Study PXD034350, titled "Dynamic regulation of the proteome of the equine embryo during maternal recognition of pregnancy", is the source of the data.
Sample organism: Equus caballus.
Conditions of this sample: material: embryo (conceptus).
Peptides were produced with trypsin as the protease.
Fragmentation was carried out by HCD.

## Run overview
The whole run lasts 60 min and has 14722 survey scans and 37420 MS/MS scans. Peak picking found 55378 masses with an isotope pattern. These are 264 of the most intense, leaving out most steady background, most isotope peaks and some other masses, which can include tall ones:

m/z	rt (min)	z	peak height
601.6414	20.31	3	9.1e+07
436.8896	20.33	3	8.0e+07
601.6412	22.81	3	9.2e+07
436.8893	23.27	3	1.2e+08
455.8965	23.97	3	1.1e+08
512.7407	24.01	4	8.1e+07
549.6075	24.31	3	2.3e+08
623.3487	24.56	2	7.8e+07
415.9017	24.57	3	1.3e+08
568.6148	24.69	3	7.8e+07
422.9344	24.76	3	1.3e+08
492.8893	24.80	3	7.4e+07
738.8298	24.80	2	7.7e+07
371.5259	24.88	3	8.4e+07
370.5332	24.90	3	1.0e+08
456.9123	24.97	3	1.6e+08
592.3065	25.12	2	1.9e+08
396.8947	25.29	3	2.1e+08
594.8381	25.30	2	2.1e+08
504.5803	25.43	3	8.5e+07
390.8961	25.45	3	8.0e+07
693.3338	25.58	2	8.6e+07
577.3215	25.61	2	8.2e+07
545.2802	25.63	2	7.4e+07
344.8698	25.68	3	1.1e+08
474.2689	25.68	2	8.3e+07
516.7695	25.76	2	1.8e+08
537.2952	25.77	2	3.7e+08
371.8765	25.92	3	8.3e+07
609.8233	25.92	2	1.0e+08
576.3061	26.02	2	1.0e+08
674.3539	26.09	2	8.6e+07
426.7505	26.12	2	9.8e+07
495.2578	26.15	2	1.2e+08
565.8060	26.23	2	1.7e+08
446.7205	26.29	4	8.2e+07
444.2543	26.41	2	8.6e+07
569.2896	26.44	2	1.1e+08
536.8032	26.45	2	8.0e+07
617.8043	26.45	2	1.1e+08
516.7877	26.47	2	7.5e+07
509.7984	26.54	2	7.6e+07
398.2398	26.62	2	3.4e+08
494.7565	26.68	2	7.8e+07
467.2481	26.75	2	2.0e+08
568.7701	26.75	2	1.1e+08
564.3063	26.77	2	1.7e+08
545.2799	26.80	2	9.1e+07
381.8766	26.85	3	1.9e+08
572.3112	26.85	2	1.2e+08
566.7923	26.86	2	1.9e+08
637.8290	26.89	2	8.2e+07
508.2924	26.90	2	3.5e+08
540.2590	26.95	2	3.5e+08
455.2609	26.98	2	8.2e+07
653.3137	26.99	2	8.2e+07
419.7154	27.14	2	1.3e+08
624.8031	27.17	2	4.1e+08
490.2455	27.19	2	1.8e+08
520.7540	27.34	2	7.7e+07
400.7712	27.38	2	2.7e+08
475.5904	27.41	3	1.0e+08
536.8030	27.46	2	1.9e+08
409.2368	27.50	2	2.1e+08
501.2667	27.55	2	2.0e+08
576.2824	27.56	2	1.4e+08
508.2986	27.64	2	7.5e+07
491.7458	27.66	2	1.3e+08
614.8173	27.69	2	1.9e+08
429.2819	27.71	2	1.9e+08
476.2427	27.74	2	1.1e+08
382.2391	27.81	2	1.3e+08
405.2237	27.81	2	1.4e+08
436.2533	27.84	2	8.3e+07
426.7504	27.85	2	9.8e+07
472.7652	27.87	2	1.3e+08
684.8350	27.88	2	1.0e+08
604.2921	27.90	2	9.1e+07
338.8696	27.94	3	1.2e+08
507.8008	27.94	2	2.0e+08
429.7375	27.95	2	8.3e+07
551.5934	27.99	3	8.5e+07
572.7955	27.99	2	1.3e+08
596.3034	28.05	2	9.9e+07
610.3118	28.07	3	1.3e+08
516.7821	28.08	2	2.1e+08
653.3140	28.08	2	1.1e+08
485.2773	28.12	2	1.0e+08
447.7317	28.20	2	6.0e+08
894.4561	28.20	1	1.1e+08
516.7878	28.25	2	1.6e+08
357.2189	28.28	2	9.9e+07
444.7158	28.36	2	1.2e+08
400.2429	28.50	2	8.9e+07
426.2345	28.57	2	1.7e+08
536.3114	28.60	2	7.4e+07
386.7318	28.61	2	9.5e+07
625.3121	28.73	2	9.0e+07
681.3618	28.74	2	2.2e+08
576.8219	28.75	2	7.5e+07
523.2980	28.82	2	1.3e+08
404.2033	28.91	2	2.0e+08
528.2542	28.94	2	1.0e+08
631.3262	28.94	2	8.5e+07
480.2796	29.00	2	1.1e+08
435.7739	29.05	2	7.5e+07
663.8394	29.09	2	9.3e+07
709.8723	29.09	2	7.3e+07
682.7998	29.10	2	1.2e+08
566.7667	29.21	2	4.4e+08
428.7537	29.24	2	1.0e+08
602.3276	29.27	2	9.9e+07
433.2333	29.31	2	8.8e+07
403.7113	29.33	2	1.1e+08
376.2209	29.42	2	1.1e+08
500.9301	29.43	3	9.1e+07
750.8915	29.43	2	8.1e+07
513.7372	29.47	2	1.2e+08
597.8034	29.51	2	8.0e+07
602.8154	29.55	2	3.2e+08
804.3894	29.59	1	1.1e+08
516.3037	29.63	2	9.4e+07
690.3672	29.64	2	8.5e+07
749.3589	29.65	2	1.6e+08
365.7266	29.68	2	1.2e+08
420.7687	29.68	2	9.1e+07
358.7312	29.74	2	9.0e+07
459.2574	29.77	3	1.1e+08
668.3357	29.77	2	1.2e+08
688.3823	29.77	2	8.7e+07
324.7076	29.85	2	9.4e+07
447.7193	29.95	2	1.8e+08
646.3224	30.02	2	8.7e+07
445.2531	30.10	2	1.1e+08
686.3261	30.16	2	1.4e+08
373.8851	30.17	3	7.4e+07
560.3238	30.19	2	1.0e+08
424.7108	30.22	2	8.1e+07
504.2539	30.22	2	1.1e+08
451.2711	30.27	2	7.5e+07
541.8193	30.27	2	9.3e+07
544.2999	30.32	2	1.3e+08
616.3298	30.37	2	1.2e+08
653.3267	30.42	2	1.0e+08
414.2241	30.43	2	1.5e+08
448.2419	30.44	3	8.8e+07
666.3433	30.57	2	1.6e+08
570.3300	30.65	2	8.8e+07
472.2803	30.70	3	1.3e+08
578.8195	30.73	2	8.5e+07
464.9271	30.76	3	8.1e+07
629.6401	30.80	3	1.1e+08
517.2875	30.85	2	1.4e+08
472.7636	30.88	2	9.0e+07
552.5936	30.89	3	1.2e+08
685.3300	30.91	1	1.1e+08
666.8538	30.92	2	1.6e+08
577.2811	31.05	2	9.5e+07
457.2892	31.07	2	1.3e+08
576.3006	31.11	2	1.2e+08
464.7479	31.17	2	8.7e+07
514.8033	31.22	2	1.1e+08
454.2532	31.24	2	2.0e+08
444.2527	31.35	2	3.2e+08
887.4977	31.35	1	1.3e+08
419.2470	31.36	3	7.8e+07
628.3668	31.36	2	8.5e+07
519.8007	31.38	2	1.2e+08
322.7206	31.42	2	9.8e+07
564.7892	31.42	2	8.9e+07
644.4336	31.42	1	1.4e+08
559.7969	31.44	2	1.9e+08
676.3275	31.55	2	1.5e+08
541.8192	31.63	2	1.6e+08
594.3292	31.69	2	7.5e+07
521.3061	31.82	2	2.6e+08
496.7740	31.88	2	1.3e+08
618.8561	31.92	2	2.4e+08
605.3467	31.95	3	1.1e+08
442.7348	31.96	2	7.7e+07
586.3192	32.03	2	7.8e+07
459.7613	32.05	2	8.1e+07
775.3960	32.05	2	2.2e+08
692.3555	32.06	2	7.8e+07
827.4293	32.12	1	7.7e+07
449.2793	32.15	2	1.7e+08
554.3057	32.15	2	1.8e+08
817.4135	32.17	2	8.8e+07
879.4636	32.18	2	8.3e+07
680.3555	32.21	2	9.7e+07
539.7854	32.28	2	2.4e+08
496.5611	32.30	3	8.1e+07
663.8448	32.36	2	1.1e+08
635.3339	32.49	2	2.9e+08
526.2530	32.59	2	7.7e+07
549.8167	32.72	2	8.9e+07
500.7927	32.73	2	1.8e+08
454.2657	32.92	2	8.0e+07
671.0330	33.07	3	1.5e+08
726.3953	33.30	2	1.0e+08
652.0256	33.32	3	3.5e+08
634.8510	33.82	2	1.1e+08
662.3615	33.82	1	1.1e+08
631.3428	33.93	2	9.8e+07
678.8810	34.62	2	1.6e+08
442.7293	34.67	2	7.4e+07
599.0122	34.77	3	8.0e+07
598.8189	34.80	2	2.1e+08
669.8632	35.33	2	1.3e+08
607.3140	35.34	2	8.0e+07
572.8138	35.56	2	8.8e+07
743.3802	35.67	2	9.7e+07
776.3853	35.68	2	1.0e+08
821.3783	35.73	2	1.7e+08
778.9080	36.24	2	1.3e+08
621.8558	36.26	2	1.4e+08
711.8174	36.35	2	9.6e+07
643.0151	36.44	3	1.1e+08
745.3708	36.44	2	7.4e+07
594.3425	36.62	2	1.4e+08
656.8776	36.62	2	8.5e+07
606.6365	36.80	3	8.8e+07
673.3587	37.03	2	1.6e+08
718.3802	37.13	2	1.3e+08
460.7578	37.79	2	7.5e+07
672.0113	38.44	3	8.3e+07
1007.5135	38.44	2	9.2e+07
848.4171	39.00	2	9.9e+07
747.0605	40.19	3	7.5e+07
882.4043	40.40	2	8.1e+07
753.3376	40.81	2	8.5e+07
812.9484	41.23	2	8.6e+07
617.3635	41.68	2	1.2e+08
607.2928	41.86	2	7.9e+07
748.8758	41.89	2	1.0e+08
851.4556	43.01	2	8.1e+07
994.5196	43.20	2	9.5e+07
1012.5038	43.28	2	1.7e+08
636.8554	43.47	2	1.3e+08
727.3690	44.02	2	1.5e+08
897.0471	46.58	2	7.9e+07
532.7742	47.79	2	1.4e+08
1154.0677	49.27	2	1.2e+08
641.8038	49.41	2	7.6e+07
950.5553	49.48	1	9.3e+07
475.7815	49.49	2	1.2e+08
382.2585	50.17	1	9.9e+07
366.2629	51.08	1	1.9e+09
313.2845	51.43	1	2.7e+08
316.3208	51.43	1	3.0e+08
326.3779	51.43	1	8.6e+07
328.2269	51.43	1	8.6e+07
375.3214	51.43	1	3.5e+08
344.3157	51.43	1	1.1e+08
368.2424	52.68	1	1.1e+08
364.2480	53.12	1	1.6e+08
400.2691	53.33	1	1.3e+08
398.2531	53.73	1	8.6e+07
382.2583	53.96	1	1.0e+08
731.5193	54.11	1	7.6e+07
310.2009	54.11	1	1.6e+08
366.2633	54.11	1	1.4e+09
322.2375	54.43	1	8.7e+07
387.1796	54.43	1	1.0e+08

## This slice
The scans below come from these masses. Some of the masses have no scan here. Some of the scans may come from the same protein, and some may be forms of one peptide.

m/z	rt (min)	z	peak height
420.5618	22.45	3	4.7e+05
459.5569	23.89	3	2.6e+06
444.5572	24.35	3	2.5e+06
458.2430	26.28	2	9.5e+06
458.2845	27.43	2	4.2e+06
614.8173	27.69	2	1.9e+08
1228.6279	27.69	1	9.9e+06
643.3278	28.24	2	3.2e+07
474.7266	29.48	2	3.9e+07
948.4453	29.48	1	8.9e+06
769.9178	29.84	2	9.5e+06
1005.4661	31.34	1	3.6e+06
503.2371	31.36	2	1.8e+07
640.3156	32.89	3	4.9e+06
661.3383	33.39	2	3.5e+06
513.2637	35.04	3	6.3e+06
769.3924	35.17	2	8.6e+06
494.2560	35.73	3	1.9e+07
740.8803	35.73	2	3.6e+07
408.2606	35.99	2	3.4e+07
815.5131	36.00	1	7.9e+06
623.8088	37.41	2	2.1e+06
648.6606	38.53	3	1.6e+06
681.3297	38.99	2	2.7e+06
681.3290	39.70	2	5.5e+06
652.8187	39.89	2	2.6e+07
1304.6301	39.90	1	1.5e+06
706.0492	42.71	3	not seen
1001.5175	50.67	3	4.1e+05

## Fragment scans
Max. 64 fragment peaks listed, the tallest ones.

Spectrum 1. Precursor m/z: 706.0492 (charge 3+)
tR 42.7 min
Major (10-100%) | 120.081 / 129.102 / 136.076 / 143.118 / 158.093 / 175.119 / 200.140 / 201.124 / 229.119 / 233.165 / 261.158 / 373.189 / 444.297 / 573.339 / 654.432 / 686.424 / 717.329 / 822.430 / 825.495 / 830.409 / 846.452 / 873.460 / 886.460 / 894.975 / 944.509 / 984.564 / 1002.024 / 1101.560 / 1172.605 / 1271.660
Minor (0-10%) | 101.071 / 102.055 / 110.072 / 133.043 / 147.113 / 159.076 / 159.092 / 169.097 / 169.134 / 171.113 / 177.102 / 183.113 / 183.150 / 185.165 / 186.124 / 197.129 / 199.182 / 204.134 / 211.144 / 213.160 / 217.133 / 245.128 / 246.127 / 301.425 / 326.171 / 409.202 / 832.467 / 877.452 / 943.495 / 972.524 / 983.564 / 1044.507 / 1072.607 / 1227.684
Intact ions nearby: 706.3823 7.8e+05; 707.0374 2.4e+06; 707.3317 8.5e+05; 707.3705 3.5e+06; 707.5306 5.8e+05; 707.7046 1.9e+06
Likeliest peptide: IDVPANRYDLLC[+57.0215]LEGLVR
Conf.: 90%
From: Phenylalanine--tRNA ligase beta subunit (FARSB, F6URU4)
Ions assigned:
102.055,immonium E
133.043,immonium C(cam)
136.076,immonium Y
143.118,GL-CO internal
158.093,y1-NH3
169.097,PA internal
169.134,VP-CO internal
171.113,GL internal
175.119,y1
185.165,LV-CO internal
197.129,VP internal
201.124,a2
213.160,LV internal
229.119,b2
444.297,y4
573.339,y5
686.424,y6
717.329,PANRYD internal
846.452,y7
886.460,y15-NH3++
894.975,y15++
944.509,y16++
1002.024,y17++
1044.507,b9
1072.607,y9

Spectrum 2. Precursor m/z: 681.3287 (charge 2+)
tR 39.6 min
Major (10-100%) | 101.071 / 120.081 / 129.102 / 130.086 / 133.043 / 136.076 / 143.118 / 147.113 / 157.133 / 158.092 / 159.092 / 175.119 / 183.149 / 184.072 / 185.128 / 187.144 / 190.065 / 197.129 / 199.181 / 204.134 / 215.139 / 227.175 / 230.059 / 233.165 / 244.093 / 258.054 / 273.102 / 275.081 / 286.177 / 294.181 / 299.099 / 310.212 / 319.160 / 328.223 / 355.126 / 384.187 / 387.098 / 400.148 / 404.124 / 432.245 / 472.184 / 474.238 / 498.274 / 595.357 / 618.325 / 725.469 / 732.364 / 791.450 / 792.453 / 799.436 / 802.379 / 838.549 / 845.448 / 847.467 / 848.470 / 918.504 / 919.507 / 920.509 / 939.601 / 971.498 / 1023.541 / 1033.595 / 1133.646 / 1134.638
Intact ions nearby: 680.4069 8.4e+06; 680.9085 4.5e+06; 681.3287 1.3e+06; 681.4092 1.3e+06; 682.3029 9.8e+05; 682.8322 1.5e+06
Likeliest peptide: C[+57.0215]NEIINWLD[+57.0215]K
Conf.: 75%
From: Heat shock cognate 71 kDa protein (HSPA8, A2Q0Z1), if the peptide is right
Ions assigned:
129.102,y1-H2O
130.086,y1-NH3
133.043,a1
147.113,y1
159.092,immonium W
258.054,b2-NH3
275.081,b2
319.160,y2
387.098,b3-NH3
404.124,b3
432.245,y3
618.325,y4
732.364,y5
845.448,y6

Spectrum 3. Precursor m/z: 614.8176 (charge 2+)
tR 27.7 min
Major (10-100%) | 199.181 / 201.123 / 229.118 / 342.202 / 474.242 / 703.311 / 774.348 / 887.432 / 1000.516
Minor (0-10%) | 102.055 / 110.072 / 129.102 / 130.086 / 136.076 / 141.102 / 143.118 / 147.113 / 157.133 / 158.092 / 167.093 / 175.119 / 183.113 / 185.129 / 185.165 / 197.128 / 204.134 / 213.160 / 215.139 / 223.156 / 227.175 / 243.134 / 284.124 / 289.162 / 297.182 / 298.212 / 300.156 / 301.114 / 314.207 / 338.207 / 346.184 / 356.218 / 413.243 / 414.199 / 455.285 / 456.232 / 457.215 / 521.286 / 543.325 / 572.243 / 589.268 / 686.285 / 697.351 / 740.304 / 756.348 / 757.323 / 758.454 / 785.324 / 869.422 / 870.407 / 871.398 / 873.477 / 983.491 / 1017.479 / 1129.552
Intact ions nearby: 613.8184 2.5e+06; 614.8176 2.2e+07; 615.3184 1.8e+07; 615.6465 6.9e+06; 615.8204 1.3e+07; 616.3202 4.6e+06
Likeliest peptide: VEIIANDQGNR
Conf.: 99%
From: Heat shock cognate 71 kDa protein (HSPA8, A2Q0Z1)
Ions assigned:
102.055,immonium E
157.133,IA-CO internal
158.092,y1-NH3
175.119,y1
185.129,IA internal
199.181,II-CO internal
201.123,a2
215.139,EI-CO internal
227.175,II internal
229.118,b2
243.134,EI internal
289.162,y2
298.212,IIA internal
301.114,AND internal
314.207,a3
338.207,EII-H2O internal
342.202,b3
346.184,y3
356.218,EII internal
414.199,IAND internal
455.285,b4
456.232,y4-H2O
457.215,y4-NH3
474.242,y4
572.243,y5-NH3
589.268,y5
686.285,y6-NH3
703.311,y6
757.323,y7-NH3
774.348,y7
869.422,y8-H2O
870.407,y8-NH3
887.432,y8
983.491,y9-NH3
1000.516,y9
1129.552,y10

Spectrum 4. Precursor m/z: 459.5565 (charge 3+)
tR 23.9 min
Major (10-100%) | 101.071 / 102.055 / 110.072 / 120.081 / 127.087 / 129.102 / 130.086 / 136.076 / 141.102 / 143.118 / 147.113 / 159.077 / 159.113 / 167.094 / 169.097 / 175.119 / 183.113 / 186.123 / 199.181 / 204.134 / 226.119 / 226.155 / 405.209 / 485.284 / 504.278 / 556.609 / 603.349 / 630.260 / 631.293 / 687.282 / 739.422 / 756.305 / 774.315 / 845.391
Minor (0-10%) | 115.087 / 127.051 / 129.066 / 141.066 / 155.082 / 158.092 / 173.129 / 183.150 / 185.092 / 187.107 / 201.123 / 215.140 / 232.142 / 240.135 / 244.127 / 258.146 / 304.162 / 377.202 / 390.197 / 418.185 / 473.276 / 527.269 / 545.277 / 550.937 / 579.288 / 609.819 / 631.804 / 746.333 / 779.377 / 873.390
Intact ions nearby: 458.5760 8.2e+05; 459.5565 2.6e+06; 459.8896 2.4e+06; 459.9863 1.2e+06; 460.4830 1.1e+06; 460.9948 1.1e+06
Likeliest peptide: [+43.0058]-MRSPDGSVVTER
Conf.: 75%
From: Pyridoxal kinase (PDXK, A0A9L0T5A6), if the peptide is right
Ions assigned:
102.055,immonium E
158.092,y1-NH3
175.119,y1
244.127,y4-NH3++
304.162,y2
390.197,a3
405.209,y3
418.185,b3
504.278,y4
603.349,y5
630.260,b5
687.282,b6
756.305,b7-H2O
774.315,b7
845.391,y8-NH3
873.390,b8

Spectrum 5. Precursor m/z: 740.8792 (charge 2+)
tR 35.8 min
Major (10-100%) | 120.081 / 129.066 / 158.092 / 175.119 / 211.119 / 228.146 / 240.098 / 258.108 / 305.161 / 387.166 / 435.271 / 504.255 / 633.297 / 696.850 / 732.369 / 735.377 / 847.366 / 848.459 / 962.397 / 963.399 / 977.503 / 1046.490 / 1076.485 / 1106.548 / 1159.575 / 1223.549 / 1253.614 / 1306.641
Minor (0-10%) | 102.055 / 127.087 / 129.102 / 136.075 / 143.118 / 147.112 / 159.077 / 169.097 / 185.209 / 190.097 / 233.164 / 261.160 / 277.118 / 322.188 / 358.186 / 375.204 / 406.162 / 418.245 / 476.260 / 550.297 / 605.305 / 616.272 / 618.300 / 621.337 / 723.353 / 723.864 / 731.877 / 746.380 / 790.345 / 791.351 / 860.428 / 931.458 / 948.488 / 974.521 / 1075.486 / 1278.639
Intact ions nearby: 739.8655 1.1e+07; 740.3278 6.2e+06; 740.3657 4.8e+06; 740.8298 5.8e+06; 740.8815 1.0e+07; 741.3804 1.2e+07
Likeliest peptide: ARFEELNADLFR
Conf.: 99%
From: Heat shock cognate 71 kDa protein (HSPA8, A2Q0Z1)
Ions assigned:
102.055,immonium E
120.081,immonium F
158.092,y1-NH3
175.119,y1
211.119,b2-NH3
228.146,b2
233.164,LF-CO internal
261.160,LF internal
277.118,FE internal
305.161,y2-NH3
322.188,y2
358.186,b3-NH3
406.162,FEE internal
418.245,y3-NH3
435.271,y3
476.260,a4
504.255,b4
550.297,y4
605.305,a5
616.272,b5-NH3
618.300,y10-H2O++
621.337,y5
633.297,b5
696.850,y11-NH3++
731.877,precursor-H2O++
732.369,precursor-NH3++
735.377,y6
746.380,b6
848.459,y7
860.428,b7
931.458,b8
977.503,y8
1046.490,b9
1106.548,y9
1159.575,b10
1253.614,y10
1278.639,a11
1306.641,b11

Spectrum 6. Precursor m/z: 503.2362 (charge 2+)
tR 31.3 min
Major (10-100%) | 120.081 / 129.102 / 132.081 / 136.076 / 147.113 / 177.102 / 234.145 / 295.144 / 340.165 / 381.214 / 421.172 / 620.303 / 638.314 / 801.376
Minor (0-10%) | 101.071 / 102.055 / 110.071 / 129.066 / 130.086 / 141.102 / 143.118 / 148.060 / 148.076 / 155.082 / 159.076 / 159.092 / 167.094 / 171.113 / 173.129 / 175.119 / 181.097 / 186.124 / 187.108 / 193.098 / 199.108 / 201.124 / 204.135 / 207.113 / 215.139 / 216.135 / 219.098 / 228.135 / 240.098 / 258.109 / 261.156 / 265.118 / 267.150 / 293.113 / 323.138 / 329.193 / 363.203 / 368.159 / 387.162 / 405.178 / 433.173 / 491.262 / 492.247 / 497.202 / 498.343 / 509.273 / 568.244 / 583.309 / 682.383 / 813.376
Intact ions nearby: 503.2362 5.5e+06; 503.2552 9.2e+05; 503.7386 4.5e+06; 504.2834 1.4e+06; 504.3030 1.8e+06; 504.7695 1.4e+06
Likeliest peptide: [+57.0215]-FYEQFSK
Conf.: 90%
From: Heat shock protein HSP 90-alpha (HSP90AA1, Q9GKX7)
Ions assigned:
101.071,immonium Q
102.055,immonium E
120.081,immonium F
129.102,y1-H2O
130.086,y1-NH3
136.076,immonium Y
147.113,y1
177.102,a1
216.135,y2-H2O
234.145,y2
240.098,EQ-H2O internal
258.109,EQ internal
265.118,YE-CO internal
293.113,YE internal
340.165,a2
363.203,y3-H2O
368.159,b2
381.214,y3
405.178,EQF internal
421.172,YEQ internal
491.262,y4-H2O
492.247,y4-NH3
497.202,b3
509.273,y4
620.303,y5-H2O
638.314,y5
801.376,y6

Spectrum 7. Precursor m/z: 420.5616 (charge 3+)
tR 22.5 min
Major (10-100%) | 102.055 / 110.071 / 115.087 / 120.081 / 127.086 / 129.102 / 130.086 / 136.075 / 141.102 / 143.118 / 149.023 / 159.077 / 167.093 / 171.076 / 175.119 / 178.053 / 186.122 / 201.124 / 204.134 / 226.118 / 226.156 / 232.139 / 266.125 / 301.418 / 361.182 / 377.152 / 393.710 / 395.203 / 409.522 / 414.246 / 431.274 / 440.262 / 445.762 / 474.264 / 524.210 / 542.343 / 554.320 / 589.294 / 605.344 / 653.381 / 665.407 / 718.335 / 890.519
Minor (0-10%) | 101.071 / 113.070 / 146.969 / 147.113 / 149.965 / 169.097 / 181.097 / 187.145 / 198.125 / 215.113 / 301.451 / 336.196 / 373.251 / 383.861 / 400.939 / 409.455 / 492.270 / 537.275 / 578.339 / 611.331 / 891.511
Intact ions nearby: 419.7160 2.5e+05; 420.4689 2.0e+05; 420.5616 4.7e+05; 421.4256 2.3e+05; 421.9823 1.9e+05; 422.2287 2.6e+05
Likeliest peptide: GRLSKEDIE[+57.0215]R
Conf.: 70%
From: Heat shock cognate 71 kDa protein (HSPA8, A2Q0Z1), if the peptide is right
Ions assigned:
102.055,immonium E
175.119,y1
181.097,y2++
336.196,b6++
361.182,y2
393.710,b7++
414.246,b4
474.264,y3
542.343,b5
589.294,y4
653.381,b6-H2O
718.335,y5

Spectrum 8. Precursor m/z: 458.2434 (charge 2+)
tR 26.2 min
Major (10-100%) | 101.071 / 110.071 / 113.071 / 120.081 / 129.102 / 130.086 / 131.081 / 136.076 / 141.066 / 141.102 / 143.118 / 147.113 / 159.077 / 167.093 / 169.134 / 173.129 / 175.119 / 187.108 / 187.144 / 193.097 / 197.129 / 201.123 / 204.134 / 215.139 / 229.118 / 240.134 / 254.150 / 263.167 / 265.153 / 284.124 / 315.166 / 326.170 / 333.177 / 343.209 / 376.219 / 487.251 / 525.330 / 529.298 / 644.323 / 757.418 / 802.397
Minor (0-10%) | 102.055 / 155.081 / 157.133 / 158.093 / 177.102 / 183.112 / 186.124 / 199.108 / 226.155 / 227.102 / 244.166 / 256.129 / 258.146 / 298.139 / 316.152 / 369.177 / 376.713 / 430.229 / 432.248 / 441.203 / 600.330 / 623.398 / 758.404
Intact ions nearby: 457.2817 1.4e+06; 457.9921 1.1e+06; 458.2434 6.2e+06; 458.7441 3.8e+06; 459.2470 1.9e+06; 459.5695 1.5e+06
Likeliest peptide: GTLDPVE[+57.0215]K
Conf.: 70%
From: Heat shock cognate 71 kDa protein (HSPA8, A2Q0Z1), if the peptide is right
Ions assigned:
129.102,y1-H2O
130.086,y1-NH3
131.081,a2
141.066,b2-H2O
147.113,y1
159.077,b2
244.166,a3
254.150,b3-H2O
265.153,y4++
315.166,y2-H2O
316.152,y2-NH3
326.170,LDP internal
333.177,y2
369.177,b4-H2O
432.248,y3
529.298,y4
644.323,y5

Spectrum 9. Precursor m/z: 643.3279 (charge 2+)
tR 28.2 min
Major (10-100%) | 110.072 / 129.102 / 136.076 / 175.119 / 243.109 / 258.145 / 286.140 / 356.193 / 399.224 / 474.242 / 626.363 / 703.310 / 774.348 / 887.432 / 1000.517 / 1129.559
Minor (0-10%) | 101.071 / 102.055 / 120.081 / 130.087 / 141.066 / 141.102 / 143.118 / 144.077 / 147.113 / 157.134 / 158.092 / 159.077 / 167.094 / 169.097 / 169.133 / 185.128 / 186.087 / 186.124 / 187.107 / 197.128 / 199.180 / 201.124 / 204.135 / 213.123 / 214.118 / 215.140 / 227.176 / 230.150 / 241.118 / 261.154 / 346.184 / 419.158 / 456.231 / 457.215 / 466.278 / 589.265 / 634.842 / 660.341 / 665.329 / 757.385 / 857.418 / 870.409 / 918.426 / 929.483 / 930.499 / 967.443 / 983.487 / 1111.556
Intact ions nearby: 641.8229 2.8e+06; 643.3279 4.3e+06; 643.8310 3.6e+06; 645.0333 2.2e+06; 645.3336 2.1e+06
Against scan 3, the neutral mass is about 57.02 Da heavier. Shared peaks include scan 3's y3, y4, y5, y6, y7, y8, y9 and y10. Shifted by that mass: scan 3's b2 to 286.140, b3 to 399.224.
Likeliest peptide: [+57.0215]-VEIIANDQGNR
Conf.: 80%
From: Heat shock cognate 71 kDa protein (HSPA8, A2Q0Z1), if the peptide is right
Ions assigned:
101.071,immonium Q
102.055,immonium E
129.102,a1
157.134,IA-CO internal
158.092,y1-NH3
175.119,y1
185.128,IA internal
186.087,AN internal
199.180,II-CO internal
227.176,II internal
258.145,a2
286.140,b2
346.184,y3
399.224,b3
456.231,y4-H2O
457.215,y4-NH3
474.242,y4
589.265,y5
703.310,y6
774.348,y7
870.409,y8-NH3
887.432,y8
983.487,y9-NH3
1000.517,y9
1129.559,y10

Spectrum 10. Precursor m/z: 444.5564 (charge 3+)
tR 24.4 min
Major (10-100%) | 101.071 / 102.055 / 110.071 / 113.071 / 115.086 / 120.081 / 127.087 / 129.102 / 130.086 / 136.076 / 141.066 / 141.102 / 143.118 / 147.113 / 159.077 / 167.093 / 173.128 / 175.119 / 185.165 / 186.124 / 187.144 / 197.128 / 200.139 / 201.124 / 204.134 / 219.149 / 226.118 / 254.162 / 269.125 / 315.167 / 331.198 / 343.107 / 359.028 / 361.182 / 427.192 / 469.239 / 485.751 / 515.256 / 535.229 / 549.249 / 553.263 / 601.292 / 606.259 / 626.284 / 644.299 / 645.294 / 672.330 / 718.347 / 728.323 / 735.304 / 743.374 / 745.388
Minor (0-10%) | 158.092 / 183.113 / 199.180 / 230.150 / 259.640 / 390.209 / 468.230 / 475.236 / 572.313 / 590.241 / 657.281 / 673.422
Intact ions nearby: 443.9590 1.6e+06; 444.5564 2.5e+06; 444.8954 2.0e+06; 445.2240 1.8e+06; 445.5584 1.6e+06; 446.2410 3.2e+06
Likeliest peptide: VFDPQND[+57.0215]KPSK
Conf.: 65%
Competing matches: GGRGGGDRGGFGPGK, 10%; VFDPQNDK[+57.0215]PSK, 5%
From: Actin-related protein 2/3 complex subunit 3 (ARPC3, F6WE31), if the peptide is right
Ions assigned (top candidate):
101.071,immonium Q
120.081,immonium F
129.102,y1-H2O
130.086,y1-NH3
147.113,y1
219.149,a2
230.150,y4++
331.198,y3
485.751,y8++
745.388,y6

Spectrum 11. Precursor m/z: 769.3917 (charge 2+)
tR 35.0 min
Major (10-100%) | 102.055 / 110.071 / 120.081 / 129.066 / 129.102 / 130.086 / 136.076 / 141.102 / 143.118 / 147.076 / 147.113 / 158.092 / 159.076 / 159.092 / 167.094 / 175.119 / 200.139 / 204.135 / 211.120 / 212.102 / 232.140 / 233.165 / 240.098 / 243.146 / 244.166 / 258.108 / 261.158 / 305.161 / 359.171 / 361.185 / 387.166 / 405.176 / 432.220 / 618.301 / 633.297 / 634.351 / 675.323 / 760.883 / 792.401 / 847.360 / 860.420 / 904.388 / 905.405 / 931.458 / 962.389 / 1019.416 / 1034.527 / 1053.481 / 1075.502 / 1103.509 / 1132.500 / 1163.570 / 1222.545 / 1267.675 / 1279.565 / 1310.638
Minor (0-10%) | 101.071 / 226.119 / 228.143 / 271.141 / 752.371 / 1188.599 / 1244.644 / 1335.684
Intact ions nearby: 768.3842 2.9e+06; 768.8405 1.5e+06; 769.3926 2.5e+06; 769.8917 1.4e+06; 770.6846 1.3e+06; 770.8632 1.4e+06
Compared with scan 5, this peptide measures about 57.03 Da heavier. Recurring here: that scan's b2, b5, b7, b8 and y1. Moved by the same mass: scan 5's b9 to 1103.509, y6 to 792.401, y8 to 1034.527, y9 to 1163.570, y10 to 1310.638.
Likeliest peptide: ARFEELNAD[+57.0215]LFR
Conf.: 90%
From: Heat shock cognate 71 kDa protein (HSPA8, A2Q0Z1)
Ions assigned:
102.055,immonium E
120.081,immonium F
158.092,y1-NH3
175.119,y1
211.120,b2-NH3
228.143,b2
305.161,y2-NH3
633.297,b5
760.883,precursor-NH3++
792.401,y6
860.420,b7
931.458,b8
1034.527,y8
1103.509,b9
1163.570,y9
1310.638,y10

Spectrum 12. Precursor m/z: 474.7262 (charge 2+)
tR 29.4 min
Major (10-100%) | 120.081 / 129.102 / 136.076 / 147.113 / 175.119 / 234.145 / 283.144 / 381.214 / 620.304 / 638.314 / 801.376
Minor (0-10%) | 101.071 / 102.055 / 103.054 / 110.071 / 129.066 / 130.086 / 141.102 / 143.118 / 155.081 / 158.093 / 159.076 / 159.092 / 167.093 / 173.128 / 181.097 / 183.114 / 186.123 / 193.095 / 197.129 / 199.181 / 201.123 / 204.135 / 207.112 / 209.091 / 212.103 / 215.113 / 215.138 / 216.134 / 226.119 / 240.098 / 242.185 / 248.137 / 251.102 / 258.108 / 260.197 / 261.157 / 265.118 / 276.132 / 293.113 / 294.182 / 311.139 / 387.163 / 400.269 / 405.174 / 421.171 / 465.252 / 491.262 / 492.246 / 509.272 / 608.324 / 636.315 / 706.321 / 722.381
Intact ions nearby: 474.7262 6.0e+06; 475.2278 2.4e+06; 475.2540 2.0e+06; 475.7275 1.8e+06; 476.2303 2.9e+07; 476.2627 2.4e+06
Relative to scan 6, this peptide measures about 57.02 Da lighter. The peaks in common include scan 6's y1, y2, y3, y4, y5 and y6. Shifted by that mass: scan 6's b2 to 311.139.
Likeliest peptide: FYEQFSK
Conf.: 99%
From: Heat shock protein HSP 90-alpha (HSP90AA1, Q9GKX7)
Ions assigned:
101.071,immonium Q
102.055,immonium E
120.081,immonium F
129.102,y1-H2O
130.086,y1-NH3
136.076,immonium Y
147.113,y1
216.134,y2-H2O
234.145,y2
240.098,EQ-H2O internal
248.137,QF-CO internal
258.108,EQ internal
265.118,YE-CO internal
276.132,QF internal
283.144,a2
293.113,YE internal
311.139,b2
381.214,y3
405.174,EQF internal
421.171,YEQ internal
491.262,y4-H2O
492.246,y4-NH3
509.272,y4
620.304,y5-H2O
638.314,y5
801.376,y6

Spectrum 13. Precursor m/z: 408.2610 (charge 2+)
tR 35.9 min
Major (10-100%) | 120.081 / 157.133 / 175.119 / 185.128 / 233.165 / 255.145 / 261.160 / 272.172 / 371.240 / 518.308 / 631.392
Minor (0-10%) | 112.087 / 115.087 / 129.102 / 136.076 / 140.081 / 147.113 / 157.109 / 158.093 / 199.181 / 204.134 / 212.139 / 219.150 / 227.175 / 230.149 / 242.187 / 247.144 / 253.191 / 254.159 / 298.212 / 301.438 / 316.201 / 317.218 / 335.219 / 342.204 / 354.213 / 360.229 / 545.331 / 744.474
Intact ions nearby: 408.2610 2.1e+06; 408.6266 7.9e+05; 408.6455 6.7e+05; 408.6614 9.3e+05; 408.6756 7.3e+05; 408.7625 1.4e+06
Likeliest peptide: ALLFVPR
Conf.: 95%
From: Heat shock protein HSP 90-alpha (HSP90AA1, Q9GKX7)
Ions assigned:
112.087,immonium R-NH3
120.081,immonium F
157.109,y1-H2O
157.133,a2
158.093,y1-NH3
175.119,y1
185.128,b2
199.181,LL-CO internal
219.150,FV-CO internal
227.175,LL internal
233.165,LF-CO internal
247.144,FV internal
254.159,y2-H2O
255.145,y2-NH3
261.160,LF internal
272.172,y2
298.212,b3
316.201,y5++
354.213,y3-NH3
360.229,LFV internal
371.240,y3
518.308,y4
631.392,y5
744.474,y6

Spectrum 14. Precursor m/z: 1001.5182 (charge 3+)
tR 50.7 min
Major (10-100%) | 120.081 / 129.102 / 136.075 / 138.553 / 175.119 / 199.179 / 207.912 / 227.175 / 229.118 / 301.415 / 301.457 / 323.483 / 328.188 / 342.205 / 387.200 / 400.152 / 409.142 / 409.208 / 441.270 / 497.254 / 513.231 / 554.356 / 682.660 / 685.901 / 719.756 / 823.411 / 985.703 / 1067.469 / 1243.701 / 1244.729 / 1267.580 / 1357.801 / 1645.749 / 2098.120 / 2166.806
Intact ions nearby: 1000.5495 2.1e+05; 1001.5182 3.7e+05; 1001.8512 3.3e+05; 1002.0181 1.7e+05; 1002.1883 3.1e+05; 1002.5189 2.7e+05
Likeliest peptide: DLVILLYETALLSSGFSLEDPQTHANR
Conf.: 90%
From: Heat shock protein HSP 90-alpha (HSP90AA1, Q9GKX7)
Ions assigned:
120.081,immonium F
136.075,immonium Y
175.119,y1
199.179,IL-CO internal
227.175,IL internal
229.118,b2
328.188,b3
441.270,b4
497.254,y4
554.356,b5
823.411,y7
1067.469,y9
1244.729,b11
1267.580,y11
1357.801,b12
1645.749,y15

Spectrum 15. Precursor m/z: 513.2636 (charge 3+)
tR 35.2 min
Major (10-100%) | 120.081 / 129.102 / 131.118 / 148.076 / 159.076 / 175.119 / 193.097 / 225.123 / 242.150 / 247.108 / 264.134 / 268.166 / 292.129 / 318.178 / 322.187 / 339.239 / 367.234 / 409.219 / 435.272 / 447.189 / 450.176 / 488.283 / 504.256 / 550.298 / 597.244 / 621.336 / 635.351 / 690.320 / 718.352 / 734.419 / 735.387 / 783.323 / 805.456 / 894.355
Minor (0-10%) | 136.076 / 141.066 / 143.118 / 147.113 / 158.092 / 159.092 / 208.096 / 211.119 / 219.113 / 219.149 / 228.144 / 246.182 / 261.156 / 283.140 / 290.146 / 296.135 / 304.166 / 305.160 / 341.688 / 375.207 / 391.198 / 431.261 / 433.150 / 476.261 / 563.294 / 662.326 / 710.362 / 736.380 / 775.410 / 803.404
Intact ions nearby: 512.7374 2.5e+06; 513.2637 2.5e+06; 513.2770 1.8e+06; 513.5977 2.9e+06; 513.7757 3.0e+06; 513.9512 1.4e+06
Against scan 5, the neutral mass is about 57.03 Da heavier. Shared peaks include that scan's b2, b4, y1, y2, y3, y4 and y5. Moved by the same mass: scan 5's b5 to 690.320, b6 to 803.404.
Likeliest peptide: ARFEE[+57.0215]LNADLFR
Conf.: 70%
From: Heat shock cognate 71 kDa protein (HSPA8, A2Q0Z1), if the peptide is right
Ions assigned:
120.081,immonium F
158.092,y1-NH3
175.119,y1
211.119,b2-NH3
228.144,b2
305.160,y2-NH3
322.187,y2
435.272,y3
476.261,a4
504.256,b4
550.298,y4
621.336,y5
662.326,a5
690.320,b5
718.352,y6-NH3
775.410,a6
803.404,b6

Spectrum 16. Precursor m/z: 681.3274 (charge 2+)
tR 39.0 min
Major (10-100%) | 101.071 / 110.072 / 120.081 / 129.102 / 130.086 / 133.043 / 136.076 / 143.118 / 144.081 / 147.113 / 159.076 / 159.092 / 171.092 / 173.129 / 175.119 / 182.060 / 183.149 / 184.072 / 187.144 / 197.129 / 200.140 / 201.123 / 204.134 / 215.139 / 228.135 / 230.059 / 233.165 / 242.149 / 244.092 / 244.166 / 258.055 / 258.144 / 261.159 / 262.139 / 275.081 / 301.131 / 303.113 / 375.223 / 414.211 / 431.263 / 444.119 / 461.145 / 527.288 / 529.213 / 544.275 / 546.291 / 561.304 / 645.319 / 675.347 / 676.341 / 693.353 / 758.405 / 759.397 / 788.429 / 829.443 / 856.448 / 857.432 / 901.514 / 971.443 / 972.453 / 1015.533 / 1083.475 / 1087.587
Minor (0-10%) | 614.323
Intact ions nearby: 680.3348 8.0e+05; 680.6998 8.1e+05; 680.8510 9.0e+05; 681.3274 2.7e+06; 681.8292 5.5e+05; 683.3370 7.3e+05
Likeliest peptide: C[+57.0215]NE[+57.0215]IINWLDK
Conf.: 90%
From: Heat shock cognate 71 kDa protein (HSPA8, A2Q0Z1)
Ions assigned:
129.102,y1-H2O
130.086,y1-NH3
133.043,a1
147.113,y1
159.092,immonium W
258.055,b2-NH3
262.139,y2
275.081,b2
375.223,y3
414.211,INW internal
444.119,b3-NH3
461.145,b3
544.275,y4-NH3
561.304,y4
675.347,y5
788.429,y6
901.514,y7
1087.587,y8

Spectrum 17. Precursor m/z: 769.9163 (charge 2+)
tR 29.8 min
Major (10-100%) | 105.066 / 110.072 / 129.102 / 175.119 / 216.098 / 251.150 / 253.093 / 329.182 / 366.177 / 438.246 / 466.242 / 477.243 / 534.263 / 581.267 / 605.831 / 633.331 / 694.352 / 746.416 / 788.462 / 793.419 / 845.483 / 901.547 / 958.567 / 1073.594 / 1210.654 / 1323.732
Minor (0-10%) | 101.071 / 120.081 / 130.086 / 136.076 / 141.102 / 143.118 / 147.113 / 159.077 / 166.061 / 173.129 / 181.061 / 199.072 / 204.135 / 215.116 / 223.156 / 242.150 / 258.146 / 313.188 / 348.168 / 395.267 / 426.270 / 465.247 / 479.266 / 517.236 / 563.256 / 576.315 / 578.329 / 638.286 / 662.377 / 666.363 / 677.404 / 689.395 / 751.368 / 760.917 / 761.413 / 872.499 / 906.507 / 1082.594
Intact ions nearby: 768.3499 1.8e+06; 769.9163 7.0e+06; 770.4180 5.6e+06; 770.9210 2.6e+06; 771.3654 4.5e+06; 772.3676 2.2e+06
Likeliest peptide: unknown

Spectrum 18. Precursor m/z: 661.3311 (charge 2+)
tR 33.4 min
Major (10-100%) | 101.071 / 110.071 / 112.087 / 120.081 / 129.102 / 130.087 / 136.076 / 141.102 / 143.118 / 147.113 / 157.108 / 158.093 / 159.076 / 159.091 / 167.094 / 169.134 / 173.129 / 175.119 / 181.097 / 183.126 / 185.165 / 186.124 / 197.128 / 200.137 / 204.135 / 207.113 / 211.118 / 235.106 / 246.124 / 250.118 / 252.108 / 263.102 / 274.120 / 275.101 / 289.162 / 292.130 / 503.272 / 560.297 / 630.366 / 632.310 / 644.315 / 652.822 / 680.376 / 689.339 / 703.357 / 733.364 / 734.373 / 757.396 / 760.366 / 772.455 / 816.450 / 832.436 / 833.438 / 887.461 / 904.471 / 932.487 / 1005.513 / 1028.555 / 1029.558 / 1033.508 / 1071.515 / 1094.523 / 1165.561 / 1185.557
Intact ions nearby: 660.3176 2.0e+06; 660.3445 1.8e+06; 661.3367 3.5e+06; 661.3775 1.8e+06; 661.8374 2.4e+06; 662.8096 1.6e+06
Likeliest peptide: RAPFD[+57.0215]LFENR
Conf.: 40%
From: Heat shock protein HSP 90-alpha (HSP90AA1, Q9GKX7), if the peptide is right
Ions assigned:
112.087,immonium R-NH3
120.081,immonium F
157.108,y1-H2O
158.093,y1-NH3
175.119,y1
211.118,b2-NH3
289.162,y2
644.315,b5
652.822,precursor-NH3++
757.396,b6
904.471,b7
1005.513,a8
1033.508,b8
1094.523,y8
1165.561,y9

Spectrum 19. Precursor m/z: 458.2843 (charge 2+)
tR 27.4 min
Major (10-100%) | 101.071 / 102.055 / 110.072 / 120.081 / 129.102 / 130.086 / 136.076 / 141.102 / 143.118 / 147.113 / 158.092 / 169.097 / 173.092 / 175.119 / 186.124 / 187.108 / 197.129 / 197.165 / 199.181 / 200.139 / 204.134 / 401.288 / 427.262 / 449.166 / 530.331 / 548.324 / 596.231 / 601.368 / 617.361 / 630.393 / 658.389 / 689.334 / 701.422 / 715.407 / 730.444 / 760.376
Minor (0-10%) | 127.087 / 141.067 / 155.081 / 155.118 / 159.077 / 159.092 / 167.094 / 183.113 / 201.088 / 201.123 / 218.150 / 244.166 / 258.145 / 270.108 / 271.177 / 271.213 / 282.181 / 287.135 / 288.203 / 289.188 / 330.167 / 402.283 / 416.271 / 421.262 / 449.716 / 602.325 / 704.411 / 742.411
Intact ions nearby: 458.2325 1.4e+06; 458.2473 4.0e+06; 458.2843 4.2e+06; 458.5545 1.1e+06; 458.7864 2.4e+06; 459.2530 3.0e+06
Likeliest peptide: [+57.0215]-KLSELLR
Conf.: 80%
Competing matches: K[+57.0215]LSELLR, 10%
Too few site-determining ions to place the modification firmly.
From: Heat shock protein HSP 90-alpha (HSP90AA1, Q9GKX7)
Ions assigned (top candidate):
102.055,immonium E
158.092,y1-NH3
175.119,y1
186.124,b1
258.145,b4++
271.177,y2-NH3
271.213,a2
282.181,b2-NH3
288.203,y2
330.167,LSE internal
401.288,y3
530.331,y4
617.361,y5
730.444,y6

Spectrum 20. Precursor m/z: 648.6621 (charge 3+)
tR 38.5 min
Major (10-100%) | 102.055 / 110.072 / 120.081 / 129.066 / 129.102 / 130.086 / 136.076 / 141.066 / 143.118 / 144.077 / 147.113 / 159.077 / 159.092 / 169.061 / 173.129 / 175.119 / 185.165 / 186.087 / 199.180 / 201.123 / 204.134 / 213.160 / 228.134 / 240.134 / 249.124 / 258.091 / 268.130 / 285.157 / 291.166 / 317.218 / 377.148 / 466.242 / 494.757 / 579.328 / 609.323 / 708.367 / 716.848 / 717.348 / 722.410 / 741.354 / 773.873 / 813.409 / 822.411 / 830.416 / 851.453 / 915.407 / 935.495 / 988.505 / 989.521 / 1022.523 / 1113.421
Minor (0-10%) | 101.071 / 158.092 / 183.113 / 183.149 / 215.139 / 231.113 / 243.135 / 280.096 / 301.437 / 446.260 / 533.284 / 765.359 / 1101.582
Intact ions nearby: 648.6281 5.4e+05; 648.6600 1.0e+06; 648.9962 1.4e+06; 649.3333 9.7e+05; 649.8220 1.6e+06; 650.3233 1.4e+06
Likeliest peptide: GQVLNSDELHELYEGLK
Conf.: 99%
From: Pyridoxal kinase (PDXK, A0A9L0T5A6)
Ions assigned:
101.071,immonium Q
102.055,immonium E
110.072,immonium H
129.102,y1-H2O
130.086,y1-NH3
136.076,immonium Y
147.113,y1
158.092,a2
169.061,b2-NH3
185.165,VL-CO internal
186.087,b2
213.160,VL internal
215.139,EL-CO internal
228.134,QV internal
243.135,EL internal
268.130,b3-NH3
285.157,b3
317.218,y3
446.260,y4
494.757,y8++
609.323,y5
716.848,y12++
717.348,y12++ iso1
722.410,y6
741.354,b13-NH3++
765.359,y13-NH3++
773.873,y13++
830.416,y14++
851.453,y7
988.505,y8
1101.582,y9

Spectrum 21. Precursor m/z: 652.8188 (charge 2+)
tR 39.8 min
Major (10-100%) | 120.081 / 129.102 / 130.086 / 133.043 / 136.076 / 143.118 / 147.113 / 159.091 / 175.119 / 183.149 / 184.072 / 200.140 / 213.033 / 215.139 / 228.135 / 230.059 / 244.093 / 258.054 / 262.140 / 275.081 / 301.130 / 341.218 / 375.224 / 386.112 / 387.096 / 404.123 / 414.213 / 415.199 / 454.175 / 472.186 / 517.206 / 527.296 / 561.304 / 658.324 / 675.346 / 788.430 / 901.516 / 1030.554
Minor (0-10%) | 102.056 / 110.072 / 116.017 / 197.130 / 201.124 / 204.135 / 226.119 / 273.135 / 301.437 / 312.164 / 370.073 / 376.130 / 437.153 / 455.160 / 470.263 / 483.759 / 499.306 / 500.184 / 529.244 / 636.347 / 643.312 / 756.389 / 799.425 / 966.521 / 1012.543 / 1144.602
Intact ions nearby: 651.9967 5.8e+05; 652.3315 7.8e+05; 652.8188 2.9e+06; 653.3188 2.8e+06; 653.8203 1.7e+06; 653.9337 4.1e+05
Compared with scan 16, the neutral mass is about 57.02 Da lighter. Shared peaks include scan 16's b2, y1, y2, y3, y4, y5, y6 and y7. Moved by the same mass: that scan's b3 to 404.123, y8 to 1030.554.
Likeliest peptide: C[+57.0215]NEIINWLDK
Conf.: 99%
From: Heat shock cognate 71 kDa protein (HSPA8, A2Q0Z1)
Ions assigned:
102.056,immonium E
129.102,y1-H2O
130.086,y1-NH3
133.043,a1
147.113,y1
159.091,immonium W
200.140,IN-CO internal
228.135,IN internal
244.093,NE internal
258.054,b2-NH3
262.140,y2
273.135,NW-CO internal
275.081,b2
301.130,NW internal
341.218,IIN internal
375.224,y3
376.130,a3
386.112,b3-H2O
387.096,b3-NH3
404.123,b3
414.213,INW internal
415.199,WLD internal
470.263,NEII internal
500.184,b4-NH3
517.206,b4
527.296,IINW internal
529.244,NWLD internal
561.304,y4
658.324,y5-NH3
675.346,y5
788.430,y6
901.516,y7
1012.543,y8-H2O
1030.554,y8
1144.602,y9

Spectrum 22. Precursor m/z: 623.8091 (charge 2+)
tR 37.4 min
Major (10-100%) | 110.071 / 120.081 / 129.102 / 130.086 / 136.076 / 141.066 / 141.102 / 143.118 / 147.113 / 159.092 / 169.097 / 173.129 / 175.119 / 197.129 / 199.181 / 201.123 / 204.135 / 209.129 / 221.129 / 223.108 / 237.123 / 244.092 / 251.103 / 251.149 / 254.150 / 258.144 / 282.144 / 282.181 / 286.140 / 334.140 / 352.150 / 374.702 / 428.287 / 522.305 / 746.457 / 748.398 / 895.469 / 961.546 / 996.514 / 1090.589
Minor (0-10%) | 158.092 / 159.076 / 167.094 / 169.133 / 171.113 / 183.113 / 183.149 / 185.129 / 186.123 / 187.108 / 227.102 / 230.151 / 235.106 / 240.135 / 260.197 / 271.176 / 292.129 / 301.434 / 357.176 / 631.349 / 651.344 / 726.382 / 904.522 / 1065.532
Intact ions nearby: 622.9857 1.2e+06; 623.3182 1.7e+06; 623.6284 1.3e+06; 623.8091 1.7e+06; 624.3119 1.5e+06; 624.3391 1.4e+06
Likeliest peptide: SYTFPELAYR
Conf.: 99%
From: Phenylalanine--tRNA ligase beta subunit (FARSB, F6URU4)
Ions assigned:
120.081,immonium F
136.076,immonium Y
158.092,y1-NH3
175.119,y1
223.108,a2
251.103,b2
334.140,b3-H2O
352.150,b3
374.702,y6++
522.305,y4
651.344,y5
748.398,y6
895.469,y7
996.514,y8

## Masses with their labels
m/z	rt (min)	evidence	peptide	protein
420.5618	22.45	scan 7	GRLSKEDIE[+57.0215]R (uncertain)	HSPA8, if the peptide is right
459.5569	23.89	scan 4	[+43.0058]-MRSPDGSVVTER (uncertain)	PDXK, if the peptide is right
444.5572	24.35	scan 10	VFDPQND[+57.0215]KPSK (uncertain)	ARPC3, if the peptide is right
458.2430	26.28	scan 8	GTLDPVE[+57.0215]K (uncertain)	HSPA8, if the peptide is right
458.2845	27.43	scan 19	[+57.0215]-KLSELLR (site uncertain)	HSP90AA1
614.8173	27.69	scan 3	VEIIANDQGNR	HSPA8
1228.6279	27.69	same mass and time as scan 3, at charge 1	VEIIANDQGNR	HSPA8
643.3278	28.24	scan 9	[+57.0215]-VEIIANDQGNR (uncertain)	HSPA8, if the peptide is right
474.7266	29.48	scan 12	FYEQFSK	HSP90AA1
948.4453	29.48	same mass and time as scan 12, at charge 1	FYEQFSK	HSP90AA1
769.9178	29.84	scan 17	no label	-
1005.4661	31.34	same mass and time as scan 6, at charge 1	[+57.0215]-FYEQFSK	HSP90AA1
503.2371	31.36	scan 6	[+57.0215]-FYEQFSK	HSP90AA1
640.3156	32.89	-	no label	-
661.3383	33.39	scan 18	RAPFD[+57.0215]LFENR (only a guess)	HSP90AA1, if the peptide is right
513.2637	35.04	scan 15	ARFEE[+57.0215]LNADLFR (uncertain)	HSPA8, if the peptide is right
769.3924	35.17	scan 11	ARFEELNAD[+57.0215]LFR	HSPA8
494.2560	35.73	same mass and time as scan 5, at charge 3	ARFEELNADLFR	HSPA8
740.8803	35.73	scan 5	ARFEELNADLFR	HSPA8
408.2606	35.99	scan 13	ALLFVPR	HSP90AA1
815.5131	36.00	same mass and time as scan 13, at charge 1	ALLFVPR	HSP90AA1
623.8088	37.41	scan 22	SYTFPELAYR	FARSB
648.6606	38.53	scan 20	GQVLNSDELHELYEGLK	PDXK
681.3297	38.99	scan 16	C[+57.0215]NE[+57.0215]IINWLDK	HSPA8
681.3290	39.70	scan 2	C[+57.0215]NEIINWLD[+57.0215]K (uncertain)	HSPA8, if the peptide is right
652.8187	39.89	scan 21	C[+57.0215]NEIINWLDK	HSPA8
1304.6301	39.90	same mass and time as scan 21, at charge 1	C[+57.0215]NEIINWLDK	HSPA8
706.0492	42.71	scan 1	IDVPANRYDLLC[+57.0215]LEGLVR	FARSB
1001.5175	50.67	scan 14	DLVILLYETALLSSGFSLEDPQTHANR	HSP90AA1

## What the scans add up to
- Scans 1 and 22: 2 peptides of Phenylalanine--tRNA ligase beta subunit (FARSB, F6URU4). These scans cover residues 86-103 and 317-326 of its 610 residues.
- Scans 3, 5, 11, 16 and 21: 3 peptides of Heat shock cognate 71 kDa protein (HSPA8, A2Q0Z1). These scans cover residues 26-36, 300-311 and 574-583 of its 646 residues. Scans 2, 7, 8, 9 and 15 may belong here too.
- Scans 6, 12, 13, 14 and 19: 4 peptides of Heat shock protein HSP 90-alpha (HSP90AA1, Q9GKX7). These scans cover residues 340-346, 438-444, 459-465 and 662-688 of its 733 residues. Scan 18 may belong here too.